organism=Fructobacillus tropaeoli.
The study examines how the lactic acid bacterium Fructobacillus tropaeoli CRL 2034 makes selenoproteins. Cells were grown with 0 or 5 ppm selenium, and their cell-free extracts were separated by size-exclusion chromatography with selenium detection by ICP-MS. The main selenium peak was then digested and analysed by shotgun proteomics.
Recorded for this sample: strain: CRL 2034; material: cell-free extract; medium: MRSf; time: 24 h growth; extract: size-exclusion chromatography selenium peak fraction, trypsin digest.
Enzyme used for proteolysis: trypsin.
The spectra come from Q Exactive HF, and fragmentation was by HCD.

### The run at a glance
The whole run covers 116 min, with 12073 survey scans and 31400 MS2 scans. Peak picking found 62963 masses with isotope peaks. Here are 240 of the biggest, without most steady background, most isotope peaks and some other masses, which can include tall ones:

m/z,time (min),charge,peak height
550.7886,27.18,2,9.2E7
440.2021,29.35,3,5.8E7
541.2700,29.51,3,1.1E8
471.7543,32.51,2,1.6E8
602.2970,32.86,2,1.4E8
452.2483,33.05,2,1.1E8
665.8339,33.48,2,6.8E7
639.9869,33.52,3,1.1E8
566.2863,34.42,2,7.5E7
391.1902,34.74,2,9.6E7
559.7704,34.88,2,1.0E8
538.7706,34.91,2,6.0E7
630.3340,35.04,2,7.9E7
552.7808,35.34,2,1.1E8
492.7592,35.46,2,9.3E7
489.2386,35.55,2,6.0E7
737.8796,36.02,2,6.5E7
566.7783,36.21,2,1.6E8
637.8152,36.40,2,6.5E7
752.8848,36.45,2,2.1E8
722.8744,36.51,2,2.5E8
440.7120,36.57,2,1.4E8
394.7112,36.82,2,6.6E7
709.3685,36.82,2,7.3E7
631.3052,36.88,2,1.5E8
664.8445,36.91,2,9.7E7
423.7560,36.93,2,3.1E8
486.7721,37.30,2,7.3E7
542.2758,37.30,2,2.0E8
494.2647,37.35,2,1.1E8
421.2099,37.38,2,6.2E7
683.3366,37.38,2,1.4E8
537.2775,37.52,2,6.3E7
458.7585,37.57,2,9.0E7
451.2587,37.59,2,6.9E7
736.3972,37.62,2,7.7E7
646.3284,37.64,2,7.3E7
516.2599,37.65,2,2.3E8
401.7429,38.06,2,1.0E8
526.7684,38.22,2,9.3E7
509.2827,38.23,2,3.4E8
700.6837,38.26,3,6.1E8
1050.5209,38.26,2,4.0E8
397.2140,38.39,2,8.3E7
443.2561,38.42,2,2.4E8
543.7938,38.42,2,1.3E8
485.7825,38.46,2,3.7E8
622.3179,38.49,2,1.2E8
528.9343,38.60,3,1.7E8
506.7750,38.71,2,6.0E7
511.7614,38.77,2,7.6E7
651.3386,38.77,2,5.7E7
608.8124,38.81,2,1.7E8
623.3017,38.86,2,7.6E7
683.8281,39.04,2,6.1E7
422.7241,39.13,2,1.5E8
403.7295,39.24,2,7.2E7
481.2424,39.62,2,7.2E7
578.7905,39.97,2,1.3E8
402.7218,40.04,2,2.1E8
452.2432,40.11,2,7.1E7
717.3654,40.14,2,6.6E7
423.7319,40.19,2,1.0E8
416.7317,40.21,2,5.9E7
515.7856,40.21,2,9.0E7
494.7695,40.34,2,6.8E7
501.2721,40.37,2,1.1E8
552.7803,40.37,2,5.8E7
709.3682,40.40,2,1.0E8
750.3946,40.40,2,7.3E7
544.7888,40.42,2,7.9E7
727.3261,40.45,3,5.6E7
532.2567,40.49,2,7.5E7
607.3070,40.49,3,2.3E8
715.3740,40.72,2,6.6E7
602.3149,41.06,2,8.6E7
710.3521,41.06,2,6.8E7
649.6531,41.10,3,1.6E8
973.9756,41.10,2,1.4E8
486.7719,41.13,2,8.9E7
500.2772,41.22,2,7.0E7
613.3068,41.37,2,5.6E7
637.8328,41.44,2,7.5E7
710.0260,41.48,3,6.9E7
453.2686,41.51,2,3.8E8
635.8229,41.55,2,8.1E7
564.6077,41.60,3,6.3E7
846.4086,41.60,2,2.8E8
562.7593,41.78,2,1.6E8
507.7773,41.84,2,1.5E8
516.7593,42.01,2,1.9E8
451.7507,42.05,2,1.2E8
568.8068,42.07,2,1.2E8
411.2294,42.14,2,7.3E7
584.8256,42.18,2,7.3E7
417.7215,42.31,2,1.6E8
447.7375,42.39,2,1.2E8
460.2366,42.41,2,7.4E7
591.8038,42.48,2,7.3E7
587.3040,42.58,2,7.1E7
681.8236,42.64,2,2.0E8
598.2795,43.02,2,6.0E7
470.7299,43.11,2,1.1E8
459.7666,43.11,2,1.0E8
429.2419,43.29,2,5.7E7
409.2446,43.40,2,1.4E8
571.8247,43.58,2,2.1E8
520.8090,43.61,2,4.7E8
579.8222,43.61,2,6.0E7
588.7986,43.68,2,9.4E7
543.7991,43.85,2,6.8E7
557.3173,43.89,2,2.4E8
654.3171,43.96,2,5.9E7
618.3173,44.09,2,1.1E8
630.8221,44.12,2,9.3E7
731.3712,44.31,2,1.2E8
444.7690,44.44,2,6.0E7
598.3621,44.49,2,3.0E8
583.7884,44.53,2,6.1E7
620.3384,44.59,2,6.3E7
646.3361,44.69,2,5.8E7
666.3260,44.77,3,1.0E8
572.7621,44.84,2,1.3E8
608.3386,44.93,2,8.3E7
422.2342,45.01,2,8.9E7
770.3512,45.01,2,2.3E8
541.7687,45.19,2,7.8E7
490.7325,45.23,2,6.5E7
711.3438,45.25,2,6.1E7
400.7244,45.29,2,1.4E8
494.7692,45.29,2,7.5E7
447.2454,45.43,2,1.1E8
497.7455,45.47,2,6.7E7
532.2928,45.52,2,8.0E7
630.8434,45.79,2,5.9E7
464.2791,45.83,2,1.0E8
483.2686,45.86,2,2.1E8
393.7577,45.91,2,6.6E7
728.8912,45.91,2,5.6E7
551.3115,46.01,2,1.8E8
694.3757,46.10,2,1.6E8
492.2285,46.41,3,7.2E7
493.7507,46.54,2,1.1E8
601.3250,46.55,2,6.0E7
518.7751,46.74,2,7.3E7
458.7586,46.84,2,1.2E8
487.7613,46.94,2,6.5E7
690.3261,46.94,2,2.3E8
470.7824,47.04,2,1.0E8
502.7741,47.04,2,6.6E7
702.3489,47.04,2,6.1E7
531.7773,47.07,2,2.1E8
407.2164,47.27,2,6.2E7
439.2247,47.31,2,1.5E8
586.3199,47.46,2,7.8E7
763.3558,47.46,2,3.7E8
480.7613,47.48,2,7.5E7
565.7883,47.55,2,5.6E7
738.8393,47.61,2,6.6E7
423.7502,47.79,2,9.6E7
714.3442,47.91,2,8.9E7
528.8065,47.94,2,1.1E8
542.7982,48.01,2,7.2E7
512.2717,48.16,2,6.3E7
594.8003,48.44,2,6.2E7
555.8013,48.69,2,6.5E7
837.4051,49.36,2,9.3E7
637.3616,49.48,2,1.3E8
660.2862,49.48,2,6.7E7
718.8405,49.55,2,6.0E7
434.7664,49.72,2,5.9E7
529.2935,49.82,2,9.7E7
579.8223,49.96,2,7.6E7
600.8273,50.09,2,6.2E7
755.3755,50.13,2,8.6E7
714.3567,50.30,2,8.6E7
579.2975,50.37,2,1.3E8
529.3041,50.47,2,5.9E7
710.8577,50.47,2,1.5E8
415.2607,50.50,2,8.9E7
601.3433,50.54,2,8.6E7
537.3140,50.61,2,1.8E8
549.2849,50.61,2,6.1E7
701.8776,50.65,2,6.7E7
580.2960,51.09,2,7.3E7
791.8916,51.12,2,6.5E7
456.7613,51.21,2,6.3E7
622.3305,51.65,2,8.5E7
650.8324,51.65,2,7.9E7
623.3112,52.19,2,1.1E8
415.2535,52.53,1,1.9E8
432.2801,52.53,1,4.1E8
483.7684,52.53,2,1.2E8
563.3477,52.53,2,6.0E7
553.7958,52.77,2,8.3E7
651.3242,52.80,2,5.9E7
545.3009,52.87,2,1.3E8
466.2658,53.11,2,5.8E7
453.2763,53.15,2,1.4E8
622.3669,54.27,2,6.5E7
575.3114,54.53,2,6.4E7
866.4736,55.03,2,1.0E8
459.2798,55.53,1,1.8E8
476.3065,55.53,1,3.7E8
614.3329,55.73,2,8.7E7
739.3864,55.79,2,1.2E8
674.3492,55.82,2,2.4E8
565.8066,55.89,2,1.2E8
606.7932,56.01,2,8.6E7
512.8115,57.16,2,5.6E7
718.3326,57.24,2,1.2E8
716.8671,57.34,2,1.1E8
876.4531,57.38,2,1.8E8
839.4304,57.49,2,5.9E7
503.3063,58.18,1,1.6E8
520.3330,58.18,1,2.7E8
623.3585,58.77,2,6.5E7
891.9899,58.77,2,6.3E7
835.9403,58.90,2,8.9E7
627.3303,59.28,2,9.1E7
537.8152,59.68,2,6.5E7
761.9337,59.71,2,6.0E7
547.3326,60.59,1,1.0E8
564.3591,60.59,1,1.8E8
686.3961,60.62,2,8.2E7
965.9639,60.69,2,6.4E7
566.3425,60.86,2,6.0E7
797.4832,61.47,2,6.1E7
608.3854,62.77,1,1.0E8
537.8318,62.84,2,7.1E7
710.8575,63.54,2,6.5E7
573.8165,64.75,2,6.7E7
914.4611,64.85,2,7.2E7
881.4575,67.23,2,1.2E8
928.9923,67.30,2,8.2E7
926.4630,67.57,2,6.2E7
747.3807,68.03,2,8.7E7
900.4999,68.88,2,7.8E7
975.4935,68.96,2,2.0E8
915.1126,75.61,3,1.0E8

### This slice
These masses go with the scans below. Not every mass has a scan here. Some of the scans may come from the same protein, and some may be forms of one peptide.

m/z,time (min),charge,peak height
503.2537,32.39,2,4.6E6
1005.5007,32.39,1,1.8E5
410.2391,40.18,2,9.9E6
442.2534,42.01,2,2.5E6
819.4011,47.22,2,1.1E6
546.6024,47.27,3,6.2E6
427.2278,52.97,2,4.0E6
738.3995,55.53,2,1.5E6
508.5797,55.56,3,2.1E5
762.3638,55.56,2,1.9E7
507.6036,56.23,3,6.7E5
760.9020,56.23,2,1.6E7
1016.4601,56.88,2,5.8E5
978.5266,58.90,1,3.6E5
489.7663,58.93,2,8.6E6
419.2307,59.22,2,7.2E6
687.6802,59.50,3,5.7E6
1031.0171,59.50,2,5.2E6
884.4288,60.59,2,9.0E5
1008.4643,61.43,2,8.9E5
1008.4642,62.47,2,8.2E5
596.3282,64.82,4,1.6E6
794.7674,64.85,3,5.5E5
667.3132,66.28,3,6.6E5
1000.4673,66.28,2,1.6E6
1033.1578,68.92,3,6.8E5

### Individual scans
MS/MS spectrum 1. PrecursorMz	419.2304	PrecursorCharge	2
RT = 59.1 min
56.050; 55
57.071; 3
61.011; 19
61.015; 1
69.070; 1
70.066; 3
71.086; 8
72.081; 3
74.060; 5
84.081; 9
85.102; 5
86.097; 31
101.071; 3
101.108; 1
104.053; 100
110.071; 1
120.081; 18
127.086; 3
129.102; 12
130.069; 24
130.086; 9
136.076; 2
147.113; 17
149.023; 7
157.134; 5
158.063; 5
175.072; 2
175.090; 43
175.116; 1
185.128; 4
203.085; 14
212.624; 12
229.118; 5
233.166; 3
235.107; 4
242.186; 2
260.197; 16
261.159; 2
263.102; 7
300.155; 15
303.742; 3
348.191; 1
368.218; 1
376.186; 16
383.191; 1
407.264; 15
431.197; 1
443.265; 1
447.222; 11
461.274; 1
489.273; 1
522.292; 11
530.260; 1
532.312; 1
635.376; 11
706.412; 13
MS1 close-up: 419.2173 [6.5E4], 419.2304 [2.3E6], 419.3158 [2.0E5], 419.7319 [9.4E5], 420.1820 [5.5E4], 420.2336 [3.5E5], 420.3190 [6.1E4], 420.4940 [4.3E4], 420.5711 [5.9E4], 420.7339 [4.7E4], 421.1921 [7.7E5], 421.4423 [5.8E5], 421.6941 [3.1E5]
Peaks accounted for:
* 147.113 = y1 +K
* 260.197 = y2 +L
* 407.264 = y3 +F
* 522.292 = y4 +D
* 635.376 = y5 +I
* 706.412 = y6 +A
* 203.085 = b2 +MA
* 431.197 = b4 +ID
* 129.102 = y1-H2O
* 130.086 = y1-NH3
* 242.186 = y2-H2O
* 175.090 = a2
* 157.134 = int(AI-CO)
* 185.128 = int(AI)
* 229.118 = int(ID)
* 233.166 = int(FL-CO)
* 235.107 = int(DF-CO)
* 261.159 = int(FL)
* 263.102 = int(DF)
* 300.155 = int(AID)
* 376.186 = int(IDF)
* 447.222 = int(AIDF)
* 489.273 = int(IDFL)
* 84.081 = immonium K-NH3
* 86.097 = immonium L/I
* 101.108 = immonium K
* 104.053 = immonium M
* 120.081 = immonium F
Possible sequences:
#1 MAIDFLK (prob. 0.99)
From: Glucose-6-phosphate isomerase (pgi, A0ABM9N0D9)

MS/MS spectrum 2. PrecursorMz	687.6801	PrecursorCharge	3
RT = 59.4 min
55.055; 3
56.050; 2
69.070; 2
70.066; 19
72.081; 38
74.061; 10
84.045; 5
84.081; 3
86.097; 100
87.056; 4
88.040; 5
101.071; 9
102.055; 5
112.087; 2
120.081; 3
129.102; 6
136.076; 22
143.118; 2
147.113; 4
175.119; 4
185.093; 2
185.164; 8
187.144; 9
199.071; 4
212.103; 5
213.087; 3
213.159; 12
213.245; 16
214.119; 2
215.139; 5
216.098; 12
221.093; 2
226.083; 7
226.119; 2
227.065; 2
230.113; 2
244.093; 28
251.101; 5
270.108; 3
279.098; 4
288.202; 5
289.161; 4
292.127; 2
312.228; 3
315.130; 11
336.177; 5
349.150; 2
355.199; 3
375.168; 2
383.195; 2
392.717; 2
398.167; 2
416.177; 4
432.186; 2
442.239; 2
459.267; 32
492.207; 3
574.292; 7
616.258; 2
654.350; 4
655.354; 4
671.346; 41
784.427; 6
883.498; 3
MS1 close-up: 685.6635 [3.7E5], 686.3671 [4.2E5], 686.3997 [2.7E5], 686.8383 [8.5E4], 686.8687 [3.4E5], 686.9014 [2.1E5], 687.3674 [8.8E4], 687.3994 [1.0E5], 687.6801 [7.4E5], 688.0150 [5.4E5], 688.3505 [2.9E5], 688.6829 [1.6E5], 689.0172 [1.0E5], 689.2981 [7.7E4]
Peaks accounted for:
* 175.119 = y1 +R
* 289.161 = y3 +GG
* 459.267 = y5 +GI
* 574.292 = y6 +D
* 671.346 = y7 +P
* 336.177 = y7²⁺
* 784.427 = y8 +I
* 392.717 = y8²⁺
* 883.498 = y9 +V
* 244.093 = b2 +NE
* 315.130 = b3 +A
* 416.177 = b4 +T
* 616.258 = b6 +AE
* 442.239 = y5-NH3
* 226.083 = b2-H2O
* 227.065 = b2-NH3
* 398.167 = b4-H2O
* 87.056 = a1
* 216.098 = a2
* 185.093 = int(PD-CO)
* 185.164 = int(LV-CO)
* 187.144 = int(TL-CO)
* 212.103 = int(QT-H2O)
* 213.087 = int(PD)
* 213.159 = int(LV)
* 215.139 = int(TL)
* 221.093 = int(GY)
* 230.113 = int(QT)
* 270.108 = int(PDG)
* 292.127 = int(YQ)
* 349.150 = int(GYQ)
* 383.195 = int(IPDG)
* 70.066 = immonium P
* 72.081 = immonium V
* 74.061 = immonium T
* 84.045 = immonium E-H2O
* 86.097 = immonium L/I
* 88.040 = immonium D
* 101.071 = immonium Q
* 102.055 = immonium E
* 112.087 = immonium R-NH3
* 136.076 = immonium Y
Possible sequences:
#1 NEATAEGYQTLVIPDGIGGR (prob. 0.99)
From: Glucose-6-phosphate isomerase (pgi, A0ABM9N0D9)

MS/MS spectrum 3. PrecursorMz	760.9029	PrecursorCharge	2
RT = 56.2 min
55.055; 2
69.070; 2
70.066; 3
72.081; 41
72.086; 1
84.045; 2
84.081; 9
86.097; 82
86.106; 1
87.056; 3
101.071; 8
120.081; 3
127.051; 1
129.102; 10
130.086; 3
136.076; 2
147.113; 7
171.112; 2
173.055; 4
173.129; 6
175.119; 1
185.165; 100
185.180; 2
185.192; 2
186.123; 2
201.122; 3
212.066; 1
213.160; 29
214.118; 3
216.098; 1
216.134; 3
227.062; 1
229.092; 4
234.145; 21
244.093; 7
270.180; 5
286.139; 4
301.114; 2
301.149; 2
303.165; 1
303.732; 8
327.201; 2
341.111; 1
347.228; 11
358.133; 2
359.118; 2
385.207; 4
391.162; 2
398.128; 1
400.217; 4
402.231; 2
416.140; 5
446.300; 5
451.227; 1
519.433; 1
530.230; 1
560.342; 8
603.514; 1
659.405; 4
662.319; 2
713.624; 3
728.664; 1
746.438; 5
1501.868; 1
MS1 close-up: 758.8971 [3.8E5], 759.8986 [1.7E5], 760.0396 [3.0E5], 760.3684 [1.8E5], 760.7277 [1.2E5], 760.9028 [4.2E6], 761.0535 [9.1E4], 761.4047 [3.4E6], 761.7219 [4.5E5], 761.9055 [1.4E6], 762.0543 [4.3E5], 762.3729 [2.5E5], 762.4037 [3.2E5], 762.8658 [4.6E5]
Peaks accounted for:
* 147.113 = y1 +K
* 234.145 = y2 +S
* 347.228 = y3 +I
* 446.300 = y4 +V
* 560.342 = y5 +N
* 659.405 = y6 +V
* 746.438 = y7 +S
* 213.160 = b2 +VI
* 270.180 = b3 +G
* 385.207 = b4 +D
* 129.102 = y1-H2O
* 130.086 = y1-NH3
* 216.134 = y2-H2O
* 185.165 = a2
* 171.112 = int(IG)
* 173.055 = int(GD)
* 173.129 = int(IS-CO)
* 186.123 = int(VN-CO)
* 201.122 = int(IS)
* 214.118 = int(VN)
* 216.098 = int(DQ-CO)
* 244.093 = int(DQ)
* 286.139 = int(IGD)
* 301.114 = int(GDQ)
* 301.149 = int(SVN)
* 327.201 = int(NVI)
* 359.118 = int(DQD)
* 391.162 = int(QDF)
* 400.217 = int(SVNV)
* 416.140 = int(GDQD)
* 72.081 = immonium V
* 84.045 = immonium Q-NH3
* 84.081 = immonium K-NH3
* 86.097 = immonium L/I
* 87.056 = immonium N
* 101.071 = immonium Q
* 120.081 = immonium F
Possible sequences:
#1 VIGDQDFSVNVISK (prob. 0.99)
From: Glucose-6-phosphate isomerase (pgi, A0ABM9N0D9)

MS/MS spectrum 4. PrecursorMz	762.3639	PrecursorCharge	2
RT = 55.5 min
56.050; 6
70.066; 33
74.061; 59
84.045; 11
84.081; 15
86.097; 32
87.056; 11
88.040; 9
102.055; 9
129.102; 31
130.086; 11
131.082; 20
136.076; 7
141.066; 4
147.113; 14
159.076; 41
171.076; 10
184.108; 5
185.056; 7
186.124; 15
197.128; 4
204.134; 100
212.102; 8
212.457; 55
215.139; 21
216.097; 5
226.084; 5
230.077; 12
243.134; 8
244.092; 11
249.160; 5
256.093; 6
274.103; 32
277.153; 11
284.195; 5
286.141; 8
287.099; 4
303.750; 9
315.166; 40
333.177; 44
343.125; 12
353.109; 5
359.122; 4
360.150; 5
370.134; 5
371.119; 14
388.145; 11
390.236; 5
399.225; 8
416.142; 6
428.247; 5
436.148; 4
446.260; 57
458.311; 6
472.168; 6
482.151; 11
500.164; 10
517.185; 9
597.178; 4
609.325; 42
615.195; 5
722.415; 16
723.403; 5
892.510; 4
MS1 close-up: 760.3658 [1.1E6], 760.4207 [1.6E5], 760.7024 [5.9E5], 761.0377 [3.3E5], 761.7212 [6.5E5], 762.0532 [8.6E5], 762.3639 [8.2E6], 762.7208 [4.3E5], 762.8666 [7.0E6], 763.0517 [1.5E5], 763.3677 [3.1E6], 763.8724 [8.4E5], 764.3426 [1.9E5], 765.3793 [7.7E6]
Peaks accounted for:
* 147.113 = y1 +K
* 204.134 = y2 +G
* 333.177 = y3 +E
* 446.260 = y4 +L
* 609.325 = y5 +Y
* 722.415 = y6 +L
* 892.510 = y8 +GL
* 159.076 = b2 +TG
* 274.103 = b3 +D
* 388.145 = b4 +N
* 517.185 = b5 +E
* 129.102 = y1-H2O
* 130.086 = y1-NH3
* 186.124 = y2-H2O
* 315.166 = y3-H2O
* 428.247 = y4-H2O
* 141.066 = b2-H2O
* 256.093 = b3-H2O
* 370.134 = b4-H2O
* 371.119 = b4-NH3
* 500.164 = b5-NH3
* 615.195 = b6-NH3
* 74.061 = a1
* 131.082 = a2
* 360.150 = a4
* 215.139 = int(LE-CO)
* 216.097 = int(NE-CO)
* 226.084 = int(NE-H2O)
* 230.077 = int(DN)
* 243.134 = int(LE)
* 244.092 = int(NE)
* 249.160 = int(LY-CO)
* 277.153 = int(LY)
* 284.195 = int(GLL)
* 286.141 = int(DGL)
* 287.099 = int(GDN)
* 359.122 = int(DNE)
* 390.236 = int(LLY)
* 399.225 = int(DGLL)
* 416.142 = int(GDNE)
* 84.045 = immonium E-H2O
* 84.081 = immonium K-NH3
* 86.097 = immonium L/I
* 87.056 = immonium N
* 88.040 = immonium D
* 102.055 = immonium E
* 136.076 = immonium Y
Possible sequences:
#1 TGDNEDGLLYLEGK (prob. 0.99)
From: Glucose-6-phosphate isomerase (pgi, A0ABM9N0D9)

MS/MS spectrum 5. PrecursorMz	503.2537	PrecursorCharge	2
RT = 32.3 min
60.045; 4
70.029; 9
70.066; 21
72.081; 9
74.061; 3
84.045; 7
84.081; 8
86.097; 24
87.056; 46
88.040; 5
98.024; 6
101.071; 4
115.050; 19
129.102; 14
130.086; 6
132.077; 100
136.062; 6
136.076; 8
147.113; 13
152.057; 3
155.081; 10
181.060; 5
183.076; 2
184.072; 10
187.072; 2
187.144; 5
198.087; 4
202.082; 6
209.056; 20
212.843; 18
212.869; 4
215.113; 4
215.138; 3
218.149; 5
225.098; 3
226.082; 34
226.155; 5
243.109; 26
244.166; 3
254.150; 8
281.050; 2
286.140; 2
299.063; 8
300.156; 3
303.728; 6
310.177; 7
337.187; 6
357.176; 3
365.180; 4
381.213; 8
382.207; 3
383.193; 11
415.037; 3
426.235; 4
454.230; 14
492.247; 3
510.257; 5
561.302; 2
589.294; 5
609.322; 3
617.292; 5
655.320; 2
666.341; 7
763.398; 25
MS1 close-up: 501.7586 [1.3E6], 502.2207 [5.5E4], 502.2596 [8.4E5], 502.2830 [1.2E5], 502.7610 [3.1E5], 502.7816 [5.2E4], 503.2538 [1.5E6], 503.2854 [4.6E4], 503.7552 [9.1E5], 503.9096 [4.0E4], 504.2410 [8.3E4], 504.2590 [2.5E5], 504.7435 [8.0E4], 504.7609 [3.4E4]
Peaks accounted for:
* 147.113 = y1 +K
* 310.177 = y2 +Y
* 381.213 = y3 +A
* 510.257 = y4 +E
* 609.322 = y5 +V
* 666.341 = y6 +G
* 763.398 = y7 +P
* 382.207 = y7²⁺
* 243.109 = b2 +NQ
* 129.102 = y1-H2O
* 130.086 = y1-NH3
* 492.247 = y4-H2O
* 225.098 = b2-H2O
* 226.082 = b2-NH3
* 87.056 = a1
* 215.113 = a2
* 254.150 = int(PGV)
* 286.140 = int(GVE)
* 300.156 = int(VEA)
* 357.176 = int(GVEA)
* 383.193 = int(PGVE)
* 454.230 = int(PGVEA)
* 617.292 = int(PGVEAY)
* 70.066 = immonium P
* 72.081 = immonium V
* 84.045 = immonium E-H2O
* 84.081 = immonium K-NH3
* 101.071 = immonium Q
* 136.076 = immonium Y
Possible sequences:
#1 NQPGVEAYK (prob. 0.99)
From: Glucose-6-phosphate isomerase (pgi, A0ABM9N0D9)

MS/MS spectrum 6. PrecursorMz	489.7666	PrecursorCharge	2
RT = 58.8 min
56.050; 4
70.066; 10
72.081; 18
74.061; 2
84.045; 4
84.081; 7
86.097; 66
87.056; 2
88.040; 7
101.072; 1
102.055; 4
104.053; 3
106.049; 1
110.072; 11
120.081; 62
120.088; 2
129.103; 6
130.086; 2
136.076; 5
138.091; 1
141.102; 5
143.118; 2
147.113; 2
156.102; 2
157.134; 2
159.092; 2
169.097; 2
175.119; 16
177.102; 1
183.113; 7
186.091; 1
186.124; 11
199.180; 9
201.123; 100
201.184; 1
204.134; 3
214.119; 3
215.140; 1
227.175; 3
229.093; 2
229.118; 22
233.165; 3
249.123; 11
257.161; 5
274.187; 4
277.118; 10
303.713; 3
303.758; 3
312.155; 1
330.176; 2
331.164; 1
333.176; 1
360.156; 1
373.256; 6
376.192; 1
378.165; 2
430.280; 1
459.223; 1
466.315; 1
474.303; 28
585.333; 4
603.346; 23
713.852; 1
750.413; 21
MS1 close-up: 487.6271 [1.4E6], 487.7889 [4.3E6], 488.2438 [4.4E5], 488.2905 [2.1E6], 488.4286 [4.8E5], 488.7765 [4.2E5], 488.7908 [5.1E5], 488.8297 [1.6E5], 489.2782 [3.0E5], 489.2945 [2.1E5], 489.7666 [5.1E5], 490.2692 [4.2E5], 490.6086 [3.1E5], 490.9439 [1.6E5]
Peaks accounted for:
* 175.119 = y1 +R
* 274.187 = y2 +V
* 373.256 = y3 +V
* 474.303 = y4 +T
* 603.346 = y5 +E
* 750.413 = y6 +F
* 229.118 = b2 +DL
* 257.161 = y2-NH3
* 585.333 = y5-H2O
* 88.040 = a1
* 201.123 = a2
* 249.123 = int(FE-CO)
* 277.118 = int(FE)
* 360.156 = int(FET-H2O)
* 378.165 = int(FET)
* 72.081 = immonium V
* 74.061 = immonium T
* 84.045 = immonium E-H2O
* 86.097 = immonium L/I
* 102.055 = immonium E
* 120.081 = immonium F
Possible sequences:
#1 DLFETVVR (prob. 0.99)
From: Glucose-6-phosphate isomerase (pgi, A0ABM9N0D9)

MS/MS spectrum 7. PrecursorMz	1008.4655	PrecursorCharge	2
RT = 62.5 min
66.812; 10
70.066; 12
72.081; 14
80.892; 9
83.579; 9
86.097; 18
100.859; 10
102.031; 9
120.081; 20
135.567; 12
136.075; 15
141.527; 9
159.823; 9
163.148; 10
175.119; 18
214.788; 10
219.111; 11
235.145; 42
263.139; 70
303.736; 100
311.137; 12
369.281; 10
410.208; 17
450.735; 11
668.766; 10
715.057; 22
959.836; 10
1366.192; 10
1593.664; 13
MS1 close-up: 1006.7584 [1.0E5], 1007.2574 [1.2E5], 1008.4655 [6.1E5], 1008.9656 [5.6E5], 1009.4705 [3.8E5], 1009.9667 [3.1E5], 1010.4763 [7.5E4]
Peaks accounted for:
* 175.119 = y1 +R
* 263.139 = b2 +VY
* 410.208 = b3 +F
* 235.145 = a2
* 219.111 = int(FA)
* 311.137 = int(YF)
* 70.066 = immonium P
* 72.081 = immonium V
* 86.097 = immonium L/I
* 120.081 = immonium F
* 136.075 = immonium Y
Possible sequences:
#1 VYFAGNAM(ox)SPMALDELDR (prob. 0.40)
#2 VYFAGNAMSPM(ox)ALDELDR (prob. 0.15)
From: Glucose-6-phosphate isomerase (pgi, A0ABM9N0D9), if the peptide is right

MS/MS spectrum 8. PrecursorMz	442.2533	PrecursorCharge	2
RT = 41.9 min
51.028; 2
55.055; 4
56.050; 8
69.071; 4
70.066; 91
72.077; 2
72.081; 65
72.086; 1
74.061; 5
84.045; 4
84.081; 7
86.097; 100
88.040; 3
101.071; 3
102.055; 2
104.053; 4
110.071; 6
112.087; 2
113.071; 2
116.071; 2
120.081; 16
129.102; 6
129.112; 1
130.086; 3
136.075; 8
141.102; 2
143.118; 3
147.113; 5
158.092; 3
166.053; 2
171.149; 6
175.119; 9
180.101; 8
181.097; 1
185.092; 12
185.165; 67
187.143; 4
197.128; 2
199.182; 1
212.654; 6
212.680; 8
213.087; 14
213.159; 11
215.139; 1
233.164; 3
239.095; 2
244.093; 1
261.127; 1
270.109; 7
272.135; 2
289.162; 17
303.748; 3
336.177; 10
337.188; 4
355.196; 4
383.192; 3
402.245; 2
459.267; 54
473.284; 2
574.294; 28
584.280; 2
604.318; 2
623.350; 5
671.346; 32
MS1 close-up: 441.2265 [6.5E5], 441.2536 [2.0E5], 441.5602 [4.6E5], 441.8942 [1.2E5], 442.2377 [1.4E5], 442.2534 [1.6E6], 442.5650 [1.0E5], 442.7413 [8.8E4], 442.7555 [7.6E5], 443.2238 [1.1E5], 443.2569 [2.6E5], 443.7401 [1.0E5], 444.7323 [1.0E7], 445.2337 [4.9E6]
Relative to scan 2, this peptide measures about 1177.53 Da lighter. The peaks in common include scan 2's y1, y3, y5, y6, y7 and y7²⁺.
Peaks accounted for:
* 175.119 = y1 +R
* 289.162 = y3 +GG
* 402.245 = y4 +I
* 459.267 = y5 +G
* 574.294 = y6 +D
* 671.346 = y7 +P
* 336.177 = y7²⁺
* 213.159 = b2 +VI
* 158.092 = y1-NH3
* 272.135 = y3-NH3
* 185.165 = a2
* 185.092 = int(PD-CO)
* 213.087 = int(PD)
* 270.109 = int(PDG)
* 383.192 = int(IPDG)
* 70.066 = immonium P
* 72.081 = immonium V
* 86.097 = immonium L/I
* 88.040 = immonium D
* 112.087 = immonium R-NH3
* 129.112 = immonium R
Possible sequences:
#1 VIPDGIGGR (prob. 0.99)
From: Glucose-6-phosphate isomerase (pgi, A0ABM9N0D9)

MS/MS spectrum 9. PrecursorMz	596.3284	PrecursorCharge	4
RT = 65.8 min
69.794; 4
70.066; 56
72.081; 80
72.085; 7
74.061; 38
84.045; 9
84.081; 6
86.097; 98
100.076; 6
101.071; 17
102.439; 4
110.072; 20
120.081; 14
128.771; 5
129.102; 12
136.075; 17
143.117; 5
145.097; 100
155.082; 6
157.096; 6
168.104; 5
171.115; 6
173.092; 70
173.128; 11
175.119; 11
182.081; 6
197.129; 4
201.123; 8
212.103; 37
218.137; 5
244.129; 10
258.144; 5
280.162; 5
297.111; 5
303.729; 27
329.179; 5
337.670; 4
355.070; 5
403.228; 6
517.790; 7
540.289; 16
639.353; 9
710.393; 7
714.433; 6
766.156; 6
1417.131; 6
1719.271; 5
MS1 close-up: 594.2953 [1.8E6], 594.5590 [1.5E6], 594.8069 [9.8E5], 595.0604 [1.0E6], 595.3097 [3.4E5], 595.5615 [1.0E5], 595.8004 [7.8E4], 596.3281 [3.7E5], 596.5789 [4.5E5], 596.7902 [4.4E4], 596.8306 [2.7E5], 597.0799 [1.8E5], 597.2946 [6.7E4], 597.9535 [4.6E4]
Peaks accounted for:
* 175.119 = y1 +R
* 403.228 = y3 +LD
* 540.289 = y4 +H
* 639.353 = y5 +V
* 710.393 = y6 +A
* 517.790 = y9²⁺ +PNL
* 173.092 = b2 +TA
* 244.129 = b3 +A
* 155.082 = b2-H2O
* 74.061 = a1
* 145.097 = a2
* 129.102 = int(GV-CO)
* 157.096 = int(GV)
* 197.129 = int(VP)
* 212.103 = int(PN)
* 258.144 = int(TGV)
* 329.179 = int(ATGV)
* 70.066 = immonium P
* 72.081 = immonium V
* 86.097 = immonium L/I
* 110.072 = immonium H
Possible sequences:
#1 TAATGVVLAHVDGGVPNLAVHLDR (prob. 0.90)
From: Glucose-6-phosphate isomerase (pgi, A0ABM9N0D9)

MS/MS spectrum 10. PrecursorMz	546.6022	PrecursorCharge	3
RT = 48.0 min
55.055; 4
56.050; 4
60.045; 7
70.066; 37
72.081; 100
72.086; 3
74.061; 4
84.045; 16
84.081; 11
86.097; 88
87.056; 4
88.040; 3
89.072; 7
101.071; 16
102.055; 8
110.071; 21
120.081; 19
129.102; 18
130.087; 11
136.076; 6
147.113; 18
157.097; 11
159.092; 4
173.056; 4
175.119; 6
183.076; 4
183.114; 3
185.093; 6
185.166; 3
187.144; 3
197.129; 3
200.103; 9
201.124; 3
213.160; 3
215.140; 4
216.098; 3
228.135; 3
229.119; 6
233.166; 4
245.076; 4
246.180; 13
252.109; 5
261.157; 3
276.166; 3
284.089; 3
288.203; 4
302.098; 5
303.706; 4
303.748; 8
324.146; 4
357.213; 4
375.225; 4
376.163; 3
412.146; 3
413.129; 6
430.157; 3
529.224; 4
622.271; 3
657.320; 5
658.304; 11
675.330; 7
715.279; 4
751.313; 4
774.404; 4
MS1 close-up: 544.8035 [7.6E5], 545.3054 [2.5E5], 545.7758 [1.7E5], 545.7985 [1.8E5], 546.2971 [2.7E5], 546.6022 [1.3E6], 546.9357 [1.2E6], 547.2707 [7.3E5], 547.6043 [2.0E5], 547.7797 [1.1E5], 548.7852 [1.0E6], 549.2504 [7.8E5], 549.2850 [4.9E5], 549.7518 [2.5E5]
Peaks accounted for:
* 147.113 = y1 +K
* 74.061 = y1²⁺
* 246.180 = y2 +V
* 375.225 = y3 +E
* 675.330 = y6 +QGD
* 774.404 = y7 +V
* 185.093 = b2 +SP
* 622.271 = b5 +WHN
* 751.313 = b6 +E
* 376.163 = b6²⁺
* 129.102 = y1-H2O
* 130.087 = y1-NH3
* 357.213 = y3-H2O
* 657.320 = y6-H2O
* 658.304 = y6-NH3
* 60.045 = a1
* 157.097 = a2
* 173.056 = int(GD)
* 185.166 = int(LV-CO)
* 201.124 = int(EV-CO)
* 213.160 = int(LV)
* 228.135 = int(VQ)
* 229.119 = int(EV)
* 245.076 = int(DE)
* 252.109 = int(HN)
* 284.089 = int(GDE-H2O)
* 302.098 = int(GDE)
* 324.146 = int(WH)
* 430.157 = int(QGDE)
* 70.066 = immonium P
* 72.081 = immonium V
* 84.045 = immonium E-H2O
* 84.081 = immonium K-NH3
* 86.097 = immonium L/I
* 87.056 = immonium N
* 88.040 = immonium D
* 101.071 = immonium Q
* 102.055 = immonium E
* 110.071 = immonium H
* 159.092 = immonium W
Possible sequences:
#1 SPWHNELVQGDEVK (prob. 0.99)
From: Glucose-6-phosphate isomerase (pgi, A0ABM9N0D9)

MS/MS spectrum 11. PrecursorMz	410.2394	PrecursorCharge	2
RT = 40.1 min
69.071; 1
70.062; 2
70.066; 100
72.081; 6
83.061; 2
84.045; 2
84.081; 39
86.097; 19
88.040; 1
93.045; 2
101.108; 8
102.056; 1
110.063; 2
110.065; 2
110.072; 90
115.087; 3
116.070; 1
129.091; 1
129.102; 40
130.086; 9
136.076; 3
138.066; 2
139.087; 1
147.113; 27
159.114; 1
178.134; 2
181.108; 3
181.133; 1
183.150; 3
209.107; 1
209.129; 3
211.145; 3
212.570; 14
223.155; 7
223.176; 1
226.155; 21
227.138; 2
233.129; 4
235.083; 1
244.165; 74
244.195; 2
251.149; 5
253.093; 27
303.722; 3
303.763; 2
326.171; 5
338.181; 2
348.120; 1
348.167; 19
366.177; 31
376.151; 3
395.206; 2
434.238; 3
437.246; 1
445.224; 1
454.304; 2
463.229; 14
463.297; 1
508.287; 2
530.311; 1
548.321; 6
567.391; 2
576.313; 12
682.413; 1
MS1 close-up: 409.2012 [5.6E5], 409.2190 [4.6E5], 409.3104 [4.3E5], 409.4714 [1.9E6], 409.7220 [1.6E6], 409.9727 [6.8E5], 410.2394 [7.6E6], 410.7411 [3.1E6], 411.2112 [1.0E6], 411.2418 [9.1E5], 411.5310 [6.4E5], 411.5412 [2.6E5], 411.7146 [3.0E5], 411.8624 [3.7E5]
Peaks accounted for:
* 147.113 = y1 +K
* 244.165 = y2 +P
* 454.304 = y4 +PI
* 567.391 = y5 +L
* 682.413 = y6 +D
* 253.093 = b2 +HD
* 366.177 = b3 +L
* 463.229 = b4 +P
* 576.313 = b5 +I
* 129.102 = y1-H2O
* 130.086 = y1-NH3
* 226.155 = y2-H2O
* 227.138 = y2-NH3
* 235.083 = b2-H2O
* 348.167 = b3-H2O
* 338.181 = a3
* 548.321 = a5
* 183.150 = int(LP-CO)
* 211.145 = int(LP)
* 326.171 = int(DLP)
* 70.066 = immonium P
* 84.081 = immonium K-NH3
* 86.097 = immonium L/I
* 88.040 = immonium D
* 101.108 = immonium K
* 110.072 = immonium H
Possible sequences:
#1 HDLPIPK (prob. 0.99)
From: Glucose-6-phosphate isomerase (pgi, A0ABM9N0D9)

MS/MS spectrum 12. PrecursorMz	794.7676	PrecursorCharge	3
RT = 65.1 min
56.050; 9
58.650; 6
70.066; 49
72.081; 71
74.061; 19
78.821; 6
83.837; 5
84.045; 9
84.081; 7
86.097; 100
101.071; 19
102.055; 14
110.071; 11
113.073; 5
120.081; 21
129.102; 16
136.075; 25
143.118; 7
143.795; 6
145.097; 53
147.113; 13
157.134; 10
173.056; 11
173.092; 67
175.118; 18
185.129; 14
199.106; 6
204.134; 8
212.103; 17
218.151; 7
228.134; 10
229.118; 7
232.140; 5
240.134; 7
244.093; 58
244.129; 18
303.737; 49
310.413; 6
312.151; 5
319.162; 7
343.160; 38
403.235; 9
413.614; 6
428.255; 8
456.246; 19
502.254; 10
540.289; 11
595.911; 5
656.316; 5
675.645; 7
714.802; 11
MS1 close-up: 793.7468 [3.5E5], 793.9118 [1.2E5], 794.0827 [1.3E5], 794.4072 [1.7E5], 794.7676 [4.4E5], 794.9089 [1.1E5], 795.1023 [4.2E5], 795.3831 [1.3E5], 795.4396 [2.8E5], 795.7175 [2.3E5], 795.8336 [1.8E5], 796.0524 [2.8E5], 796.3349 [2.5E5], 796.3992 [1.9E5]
The same neutral mass as scan 9, in a different charge state. Shared peaks include scan 9's b2, b3, y1 and y4.
Peaks accounted for:
* 175.118 = y1 +R
* 540.289 = y4 +HLD
* 173.092 = b2 +TA
* 244.129 = b3 +A
* 74.061 = a1
* 145.097 = a2
* 157.134 = int(LA-CO)
* 173.056 = int(DG)
* 185.129 = int(LA)
* 212.103 = int(PN)
* 228.134 = int(NL)
* 229.118 = int(LD)
* 70.066 = immonium P
* 72.081 = immonium V
* 86.097 = immonium L/I
* 110.071 = immonium H
Possible sequences:
#1 TAATGVVLAHVDGGVPNLAVHLDR (prob. 0.60)
From: Glucose-6-phosphate isomerase (pgi, A0ABM9N0D9), if the peptide is right

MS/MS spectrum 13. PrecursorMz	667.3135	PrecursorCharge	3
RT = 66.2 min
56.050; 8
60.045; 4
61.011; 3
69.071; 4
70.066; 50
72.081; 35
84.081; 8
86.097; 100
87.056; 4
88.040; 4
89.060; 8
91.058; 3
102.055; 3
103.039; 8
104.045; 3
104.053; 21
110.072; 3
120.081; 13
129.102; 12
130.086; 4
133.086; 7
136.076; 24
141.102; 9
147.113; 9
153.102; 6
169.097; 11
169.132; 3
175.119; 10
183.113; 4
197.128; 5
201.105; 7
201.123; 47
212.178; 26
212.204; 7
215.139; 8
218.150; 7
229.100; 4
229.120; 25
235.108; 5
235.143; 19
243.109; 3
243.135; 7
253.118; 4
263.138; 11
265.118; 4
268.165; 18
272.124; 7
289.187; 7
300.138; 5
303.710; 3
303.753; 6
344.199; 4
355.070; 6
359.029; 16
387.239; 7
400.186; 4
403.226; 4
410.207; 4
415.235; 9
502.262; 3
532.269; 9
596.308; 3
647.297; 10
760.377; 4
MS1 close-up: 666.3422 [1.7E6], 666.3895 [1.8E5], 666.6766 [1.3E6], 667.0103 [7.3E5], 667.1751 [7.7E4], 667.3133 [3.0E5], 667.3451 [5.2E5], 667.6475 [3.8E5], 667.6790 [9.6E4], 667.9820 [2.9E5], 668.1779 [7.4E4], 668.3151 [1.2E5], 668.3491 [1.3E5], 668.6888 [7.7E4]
Peaks accounted for:
* 175.119 = y1 +R
* 403.226 = y3 +LD
* 532.269 = y4 +E
* 647.297 = y5 +D
* 760.377 = y6 +L
* 263.138 = b2 +VY
* 410.207 = b3 +F
* 235.143 = a2
* 201.105 = int(PM-CO)
* 201.123 = int(LD-CO)
* 215.139 = int(EL-CO)
* 229.100 = int(PM)
* 229.120 = int(LD)
* 243.109 = int(AGN)
* 243.135 = int(EL)
* 300.138 = int(PMA)
* 60.045 = immonium S
* 70.066 = immonium P
* 72.081 = immonium V
* 86.097 = immonium L/I
* 87.056 = immonium N
* 88.040 = immonium D
* 102.055 = immonium E
* 104.053 = immonium M
* 120.081 = immonium F
* 136.076 = immonium Y
Possible sequences:
#1 VYFAGNAMSPMALDELDR (prob. 0.90)
From: Glucose-6-phosphate isomerase (pgi, A0ABM9N0D9)

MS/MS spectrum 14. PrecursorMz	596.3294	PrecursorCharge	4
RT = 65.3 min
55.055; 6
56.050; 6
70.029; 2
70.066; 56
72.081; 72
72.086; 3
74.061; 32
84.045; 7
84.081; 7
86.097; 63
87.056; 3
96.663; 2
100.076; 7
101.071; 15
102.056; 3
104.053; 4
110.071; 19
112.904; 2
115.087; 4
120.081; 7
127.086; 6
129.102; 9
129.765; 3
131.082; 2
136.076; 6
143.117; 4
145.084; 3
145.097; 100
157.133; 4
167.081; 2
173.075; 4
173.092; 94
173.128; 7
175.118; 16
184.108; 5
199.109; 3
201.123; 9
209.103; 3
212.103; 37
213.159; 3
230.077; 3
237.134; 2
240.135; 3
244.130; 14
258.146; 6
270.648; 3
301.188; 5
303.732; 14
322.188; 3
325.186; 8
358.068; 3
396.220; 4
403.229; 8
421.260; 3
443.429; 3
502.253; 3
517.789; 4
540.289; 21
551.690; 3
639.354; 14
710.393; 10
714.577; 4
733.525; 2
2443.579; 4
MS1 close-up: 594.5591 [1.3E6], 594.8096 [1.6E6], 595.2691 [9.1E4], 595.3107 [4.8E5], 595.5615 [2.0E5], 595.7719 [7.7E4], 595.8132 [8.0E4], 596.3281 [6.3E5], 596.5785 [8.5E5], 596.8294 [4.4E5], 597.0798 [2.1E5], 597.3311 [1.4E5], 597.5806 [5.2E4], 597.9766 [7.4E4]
The same precursor as scan 9 and at about the same time. Recurring here: scan 9's b2, b3, y1, y3, y4, y5, y6 and y9²⁺.
Peaks accounted for:
* 175.118 = y1 +R
* 403.229 = y3 +LD
* 540.289 = y4 +H
* 270.648 = y4²⁺
* 639.354 = y5 +V
* 710.393 = y6 +A
* 517.789 = y9²⁺ +PNL
* 173.092 = b2 +TA
* 244.130 = b3 +A
* 74.061 = a1
* 145.097 = a2
* 184.108 = int(PN-CO)
* 209.103 = int(AH)
* 212.103 = int(PN)
* 213.159 = int(VL)
* 230.077 = int(DGG)
* 237.134 = int(HV)
* 240.135 = int(TGV-H2O)
* 258.146 = int(TGV)
* 322.188 = int(LAH)
* 325.186 = int(PNL)
* 70.066 = immonium P
* 72.081 = immonium V
* 86.097 = immonium L/I
* 87.056 = immonium N
* 110.071 = immonium H
Possible sequences:
#1 TAATGVVLAHVDGGVPNLAVHLDR (prob. 0.90)
From: Glucose-6-phosphate isomerase (pgi, A0ABM9N0D9)

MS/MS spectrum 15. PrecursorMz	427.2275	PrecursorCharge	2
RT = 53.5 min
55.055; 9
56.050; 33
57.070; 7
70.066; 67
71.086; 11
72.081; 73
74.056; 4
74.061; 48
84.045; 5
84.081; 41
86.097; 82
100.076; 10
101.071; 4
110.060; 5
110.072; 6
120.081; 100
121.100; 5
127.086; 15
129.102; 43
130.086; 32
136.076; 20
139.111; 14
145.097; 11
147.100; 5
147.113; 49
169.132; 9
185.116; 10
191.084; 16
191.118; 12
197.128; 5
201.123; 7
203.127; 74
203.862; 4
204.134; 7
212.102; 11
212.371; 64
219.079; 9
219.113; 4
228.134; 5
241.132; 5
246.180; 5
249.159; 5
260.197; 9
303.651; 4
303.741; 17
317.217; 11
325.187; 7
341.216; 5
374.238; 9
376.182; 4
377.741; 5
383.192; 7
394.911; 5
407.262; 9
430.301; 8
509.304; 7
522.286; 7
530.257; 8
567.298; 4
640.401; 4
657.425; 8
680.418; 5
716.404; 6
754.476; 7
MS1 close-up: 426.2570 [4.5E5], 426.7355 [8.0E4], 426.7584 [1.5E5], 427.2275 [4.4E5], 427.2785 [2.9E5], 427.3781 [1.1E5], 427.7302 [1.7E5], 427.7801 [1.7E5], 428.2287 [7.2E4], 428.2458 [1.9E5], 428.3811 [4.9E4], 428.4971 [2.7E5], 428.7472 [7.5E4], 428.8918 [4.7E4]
Against scan 1, this peptide measures about 15.99 Da heavier. The peaks in common include that scan's y1, y2, y3 and y4. Shifted by that mass: that scan's b2 to 219.079.
Peaks accounted for:
* 147.113 = y1 +K
* 260.197 = y2 +L
* 407.262 = y3 +F
* 522.286 = y4 +D
* 219.079 = b2 +M(ox)A
* 129.102 = y1-H2O
* 130.086 = y1-NH3
* 383.192 = b4-CH4SO
* 530.257 = b5-CH4SO
* 191.084 = a2
* 376.182 = int(IDF)
* 84.081 = immonium K-NH3
* 86.097 = immonium L/I
* 120.081 = immonium F
Possible sequences:
#1 M(ox)AIDFLK (prob. 0.99)
From: Glucose-6-phosphate isomerase (pgi, A0ABM9N0D9)
Another precursor seems to contribute: VPNLLAVK [z=2] - b2 197.128, y2 246.180, y3 317.217, y4 430.301, y6 657.425, y7 754.476

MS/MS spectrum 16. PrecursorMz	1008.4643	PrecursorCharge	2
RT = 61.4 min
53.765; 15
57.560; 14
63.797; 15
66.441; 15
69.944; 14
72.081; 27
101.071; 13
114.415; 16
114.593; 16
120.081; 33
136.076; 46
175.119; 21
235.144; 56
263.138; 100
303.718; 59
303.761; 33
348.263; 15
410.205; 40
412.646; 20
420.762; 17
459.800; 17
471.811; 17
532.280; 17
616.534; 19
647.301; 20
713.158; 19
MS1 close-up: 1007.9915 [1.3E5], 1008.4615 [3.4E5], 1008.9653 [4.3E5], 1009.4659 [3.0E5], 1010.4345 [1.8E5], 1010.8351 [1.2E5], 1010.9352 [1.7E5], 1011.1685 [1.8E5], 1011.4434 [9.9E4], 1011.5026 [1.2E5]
Against scan 13, this peptide measures about 16.00 Da heavier. Recurring here: scan 13's b2, b3, y1, y4 and y5.
Peaks accounted for:
* 175.119 = y1 +R
* 532.280 = y4 +ELD
* 647.301 = y5 +D
* 263.138 = b2 +VY
* 410.205 = b3 +F
* 235.144 = a2
* 72.081 = immonium V
* 120.081 = immonium F
* 136.076 = immonium Y
Possible sequences:
#1 VYFAGNAM(ox)SPMALDELDR (prob. 0.70)
#2 VYFAGNAMSPM(ox)ALDELDR (prob. 0.20)
From: Glucose-6-phosphate isomerase (pgi, A0ABM9N0D9)

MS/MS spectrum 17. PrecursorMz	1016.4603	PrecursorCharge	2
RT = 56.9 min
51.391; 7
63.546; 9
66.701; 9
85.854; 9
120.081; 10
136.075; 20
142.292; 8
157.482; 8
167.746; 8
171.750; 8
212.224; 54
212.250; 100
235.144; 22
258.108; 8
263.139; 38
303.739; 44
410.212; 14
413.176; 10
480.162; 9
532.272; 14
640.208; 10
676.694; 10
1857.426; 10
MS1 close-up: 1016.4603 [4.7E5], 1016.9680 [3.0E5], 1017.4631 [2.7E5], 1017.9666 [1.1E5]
Against scan 13, this peptide measures about 31.99 Da heavier. Recurring here: that scan's b2, b3 and y4.
Peaks accounted for:
* 532.272 = y4
* 263.139 = b2 +VY
* 410.212 = b3 +F
* 235.144 = a2
* 120.081 = immonium F
* 136.075 = immonium Y
Possible sequences:
#1 VYFAGNAM(ox)SPM(ox)ALDELDR (prob. 0.60)
From: Glucose-6-phosphate isomerase (pgi, A0ABM9N0D9), if the peptide is right

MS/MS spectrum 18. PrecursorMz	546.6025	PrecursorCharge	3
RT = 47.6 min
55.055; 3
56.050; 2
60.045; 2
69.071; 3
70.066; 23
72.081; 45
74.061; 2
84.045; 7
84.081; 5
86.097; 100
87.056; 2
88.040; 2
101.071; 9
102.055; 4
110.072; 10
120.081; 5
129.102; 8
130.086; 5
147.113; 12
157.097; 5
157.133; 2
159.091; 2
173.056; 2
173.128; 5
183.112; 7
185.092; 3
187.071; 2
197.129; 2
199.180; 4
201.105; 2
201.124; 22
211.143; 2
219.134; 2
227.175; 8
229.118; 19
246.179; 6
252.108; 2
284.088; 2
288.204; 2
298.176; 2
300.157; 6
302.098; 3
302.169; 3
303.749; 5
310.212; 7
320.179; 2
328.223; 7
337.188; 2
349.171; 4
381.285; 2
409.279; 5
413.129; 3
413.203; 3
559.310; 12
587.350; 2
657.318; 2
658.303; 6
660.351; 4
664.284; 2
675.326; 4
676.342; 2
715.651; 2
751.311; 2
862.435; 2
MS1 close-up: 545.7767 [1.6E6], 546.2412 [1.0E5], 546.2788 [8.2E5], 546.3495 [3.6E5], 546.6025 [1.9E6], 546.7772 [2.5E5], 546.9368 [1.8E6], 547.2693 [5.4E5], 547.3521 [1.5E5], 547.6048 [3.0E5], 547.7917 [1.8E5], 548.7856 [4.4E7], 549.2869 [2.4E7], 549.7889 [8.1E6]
Same precursor as scan 10 and at about the same time. Shared peaks include scan 10's b2, b6, y1, y1²⁺, y2 and y6.
Peaks accounted for:
* 147.113 = y1 +K
* 74.061 = y1²⁺
* 246.179 = y2 +V
* 675.326 = y6
* 185.092 = b2 +SP
* 751.311 = b6
* 129.102 = y1-H2O
* 130.086 = y1-NH3
* 657.318 = y6-H2O
* 658.303 = y6-NH3
* 60.045 = a1
* 157.097 = a2
* 173.056 = int(GD)
* 201.124 = int(EV-CO)
* 229.118 = int(EV)
* 252.108 = int(HN)
* 284.088 = int(GDE-H2O)
* 302.098 = int(GDE)
* 664.284 = int(PWHNE)
* 70.066 = immonium P
* 72.081 = immonium V
* 84.045 = immonium E-H2O
* 84.081 = immonium K-NH3
* 86.097 = immonium L/I
* 87.056 = immonium N
* 88.040 = immonium D
* 101.071 = immonium Q
* 102.055 = immonium E
* 110.072 = immonium H
* 159.091 = immonium W
Possible sequences:
#1 SPWHNELVQGDEVK (prob. 0.90)
From: Glucose-6-phosphate isomerase (pgi, A0ABM9N0D9)

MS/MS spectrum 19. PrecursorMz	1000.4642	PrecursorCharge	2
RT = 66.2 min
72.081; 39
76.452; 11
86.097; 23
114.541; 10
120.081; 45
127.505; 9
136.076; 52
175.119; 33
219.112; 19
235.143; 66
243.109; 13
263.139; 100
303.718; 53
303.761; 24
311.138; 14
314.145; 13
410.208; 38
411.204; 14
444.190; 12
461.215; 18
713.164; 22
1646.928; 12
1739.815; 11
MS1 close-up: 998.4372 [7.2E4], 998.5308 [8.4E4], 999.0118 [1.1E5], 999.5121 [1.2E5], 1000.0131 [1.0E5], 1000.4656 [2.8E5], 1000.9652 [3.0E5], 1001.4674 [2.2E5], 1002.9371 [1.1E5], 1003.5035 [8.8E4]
The same neutral mass as scan 13, in a different charge state and at about the same time. The peaks in common include scan 13's b2, b3 and y1.
Peaks accounted for:
* 175.119 = y1 +R
* 263.139 = b2 +VY
* 410.208 = b3 +F
* 235.143 = a2
* 219.112 = int(FA)
* 243.109 = int(AGN)
* 311.138 = int(YF)
* 314.145 = int(AGNA)
* 72.081 = immonium V
* 86.097 = immonium L/I
* 120.081 = immonium F
* 136.076 = immonium Y
Possible sequences:
#1 VYFAGNAMSPMALDELDR (prob. 0.60)
From: Glucose-6-phosphate isomerase (pgi, A0ABM9N0D9), if the peptide is right

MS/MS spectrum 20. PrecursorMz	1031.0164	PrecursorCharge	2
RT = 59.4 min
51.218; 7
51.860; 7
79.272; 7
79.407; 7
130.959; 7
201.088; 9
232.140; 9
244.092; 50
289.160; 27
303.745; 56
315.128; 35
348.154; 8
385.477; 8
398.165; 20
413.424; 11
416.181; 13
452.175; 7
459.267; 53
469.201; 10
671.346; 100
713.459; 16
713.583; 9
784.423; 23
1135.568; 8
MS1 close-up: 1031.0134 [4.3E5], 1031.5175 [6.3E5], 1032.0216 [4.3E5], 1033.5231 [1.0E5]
The same neutral mass as scan 2, at another charge and at about the same time. Shared peaks include that scan's b2, b3, b4, y3, y5, y7 and y8.
Peaks accounted for:
* 232.140 = y2 +GR
* 289.160 = y3 +G
* 459.267 = y5 +GI
* 671.346 = y7 +PD
* 784.423 = y8 +I
* 244.092 = b2 +NE
* 315.128 = b3 +A
* 416.181 = b4 +T
* 398.165 = b4-H2O
* 469.201 = b5-H2O
* 201.088 = int(EA)
Possible sequences:
#1 NEATAEGYQTLVIPDGIGGR (prob. 0.90)
From: Glucose-6-phosphate isomerase (pgi, A0ABM9N0D9)

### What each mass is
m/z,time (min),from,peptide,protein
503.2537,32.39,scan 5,NQPGVEAYK,pgi
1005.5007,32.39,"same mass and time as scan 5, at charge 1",NQPGVEAYK,pgi
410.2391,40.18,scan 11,HDLPIPK,pgi
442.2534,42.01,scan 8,VIPDGIGGR,pgi
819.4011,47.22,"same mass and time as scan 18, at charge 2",SPWHNELVQGDEVK,pgi
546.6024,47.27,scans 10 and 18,SPWHNELVQGDEVK,pgi
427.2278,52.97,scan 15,M(ox)AIDFLK,pgi
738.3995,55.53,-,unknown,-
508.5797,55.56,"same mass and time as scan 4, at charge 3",TGDNEDGLLYLEGK,pgi
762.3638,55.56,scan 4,TGDNEDGLLYLEGK,pgi
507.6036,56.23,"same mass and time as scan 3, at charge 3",VIGDQDFSVNVISK,pgi
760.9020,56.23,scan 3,VIGDQDFSVNVISK,pgi
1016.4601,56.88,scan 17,VYFAGNAM(ox)SPM(ox)ALDELDR (uncertain),"pgi, if the peptide is right"
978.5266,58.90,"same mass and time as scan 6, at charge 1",DLFETVVR,pgi
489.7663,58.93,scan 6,DLFETVVR,pgi
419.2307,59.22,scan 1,MAIDFLK,pgi
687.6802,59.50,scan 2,NEATAEGYQTLVIPDGIGGR,pgi
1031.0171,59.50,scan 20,NEATAEGYQTLVIPDGIGGR,pgi
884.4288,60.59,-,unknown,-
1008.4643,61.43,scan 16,VYFAGNAM(ox)SPMALDELDR (site uncertain),pgi
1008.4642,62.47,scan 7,VYFAGNAM(ox)SPMALDELDR (only a guess),"pgi, if the peptide is right"
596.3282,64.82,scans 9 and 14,TAATGVVLAHVDGGVPNLAVHLDR,pgi
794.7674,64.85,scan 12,TAATGVVLAHVDGGVPNLAVHLDR (uncertain),"pgi, if the peptide is right"
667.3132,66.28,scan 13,VYFAGNAMSPMALDELDR,pgi
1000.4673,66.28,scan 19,VYFAGNAMSPMALDELDR (uncertain),"pgi, if the peptide is right"
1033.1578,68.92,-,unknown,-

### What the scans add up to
- Scans 1, 2, 3, 4, 5, 6, 8, 9, 10, 11, 13, 14, 15, 16, 18 and 20: 11 peptides of Glucose-6-phosphate isomerase (pgi, A0ABM9N0D9). These scans cover residues 90-142, 186-205, 321-328, 334-354, 362-385 and 415-423 of its 447 residues. Scans 7, 12, 17 and 19 may belong here too.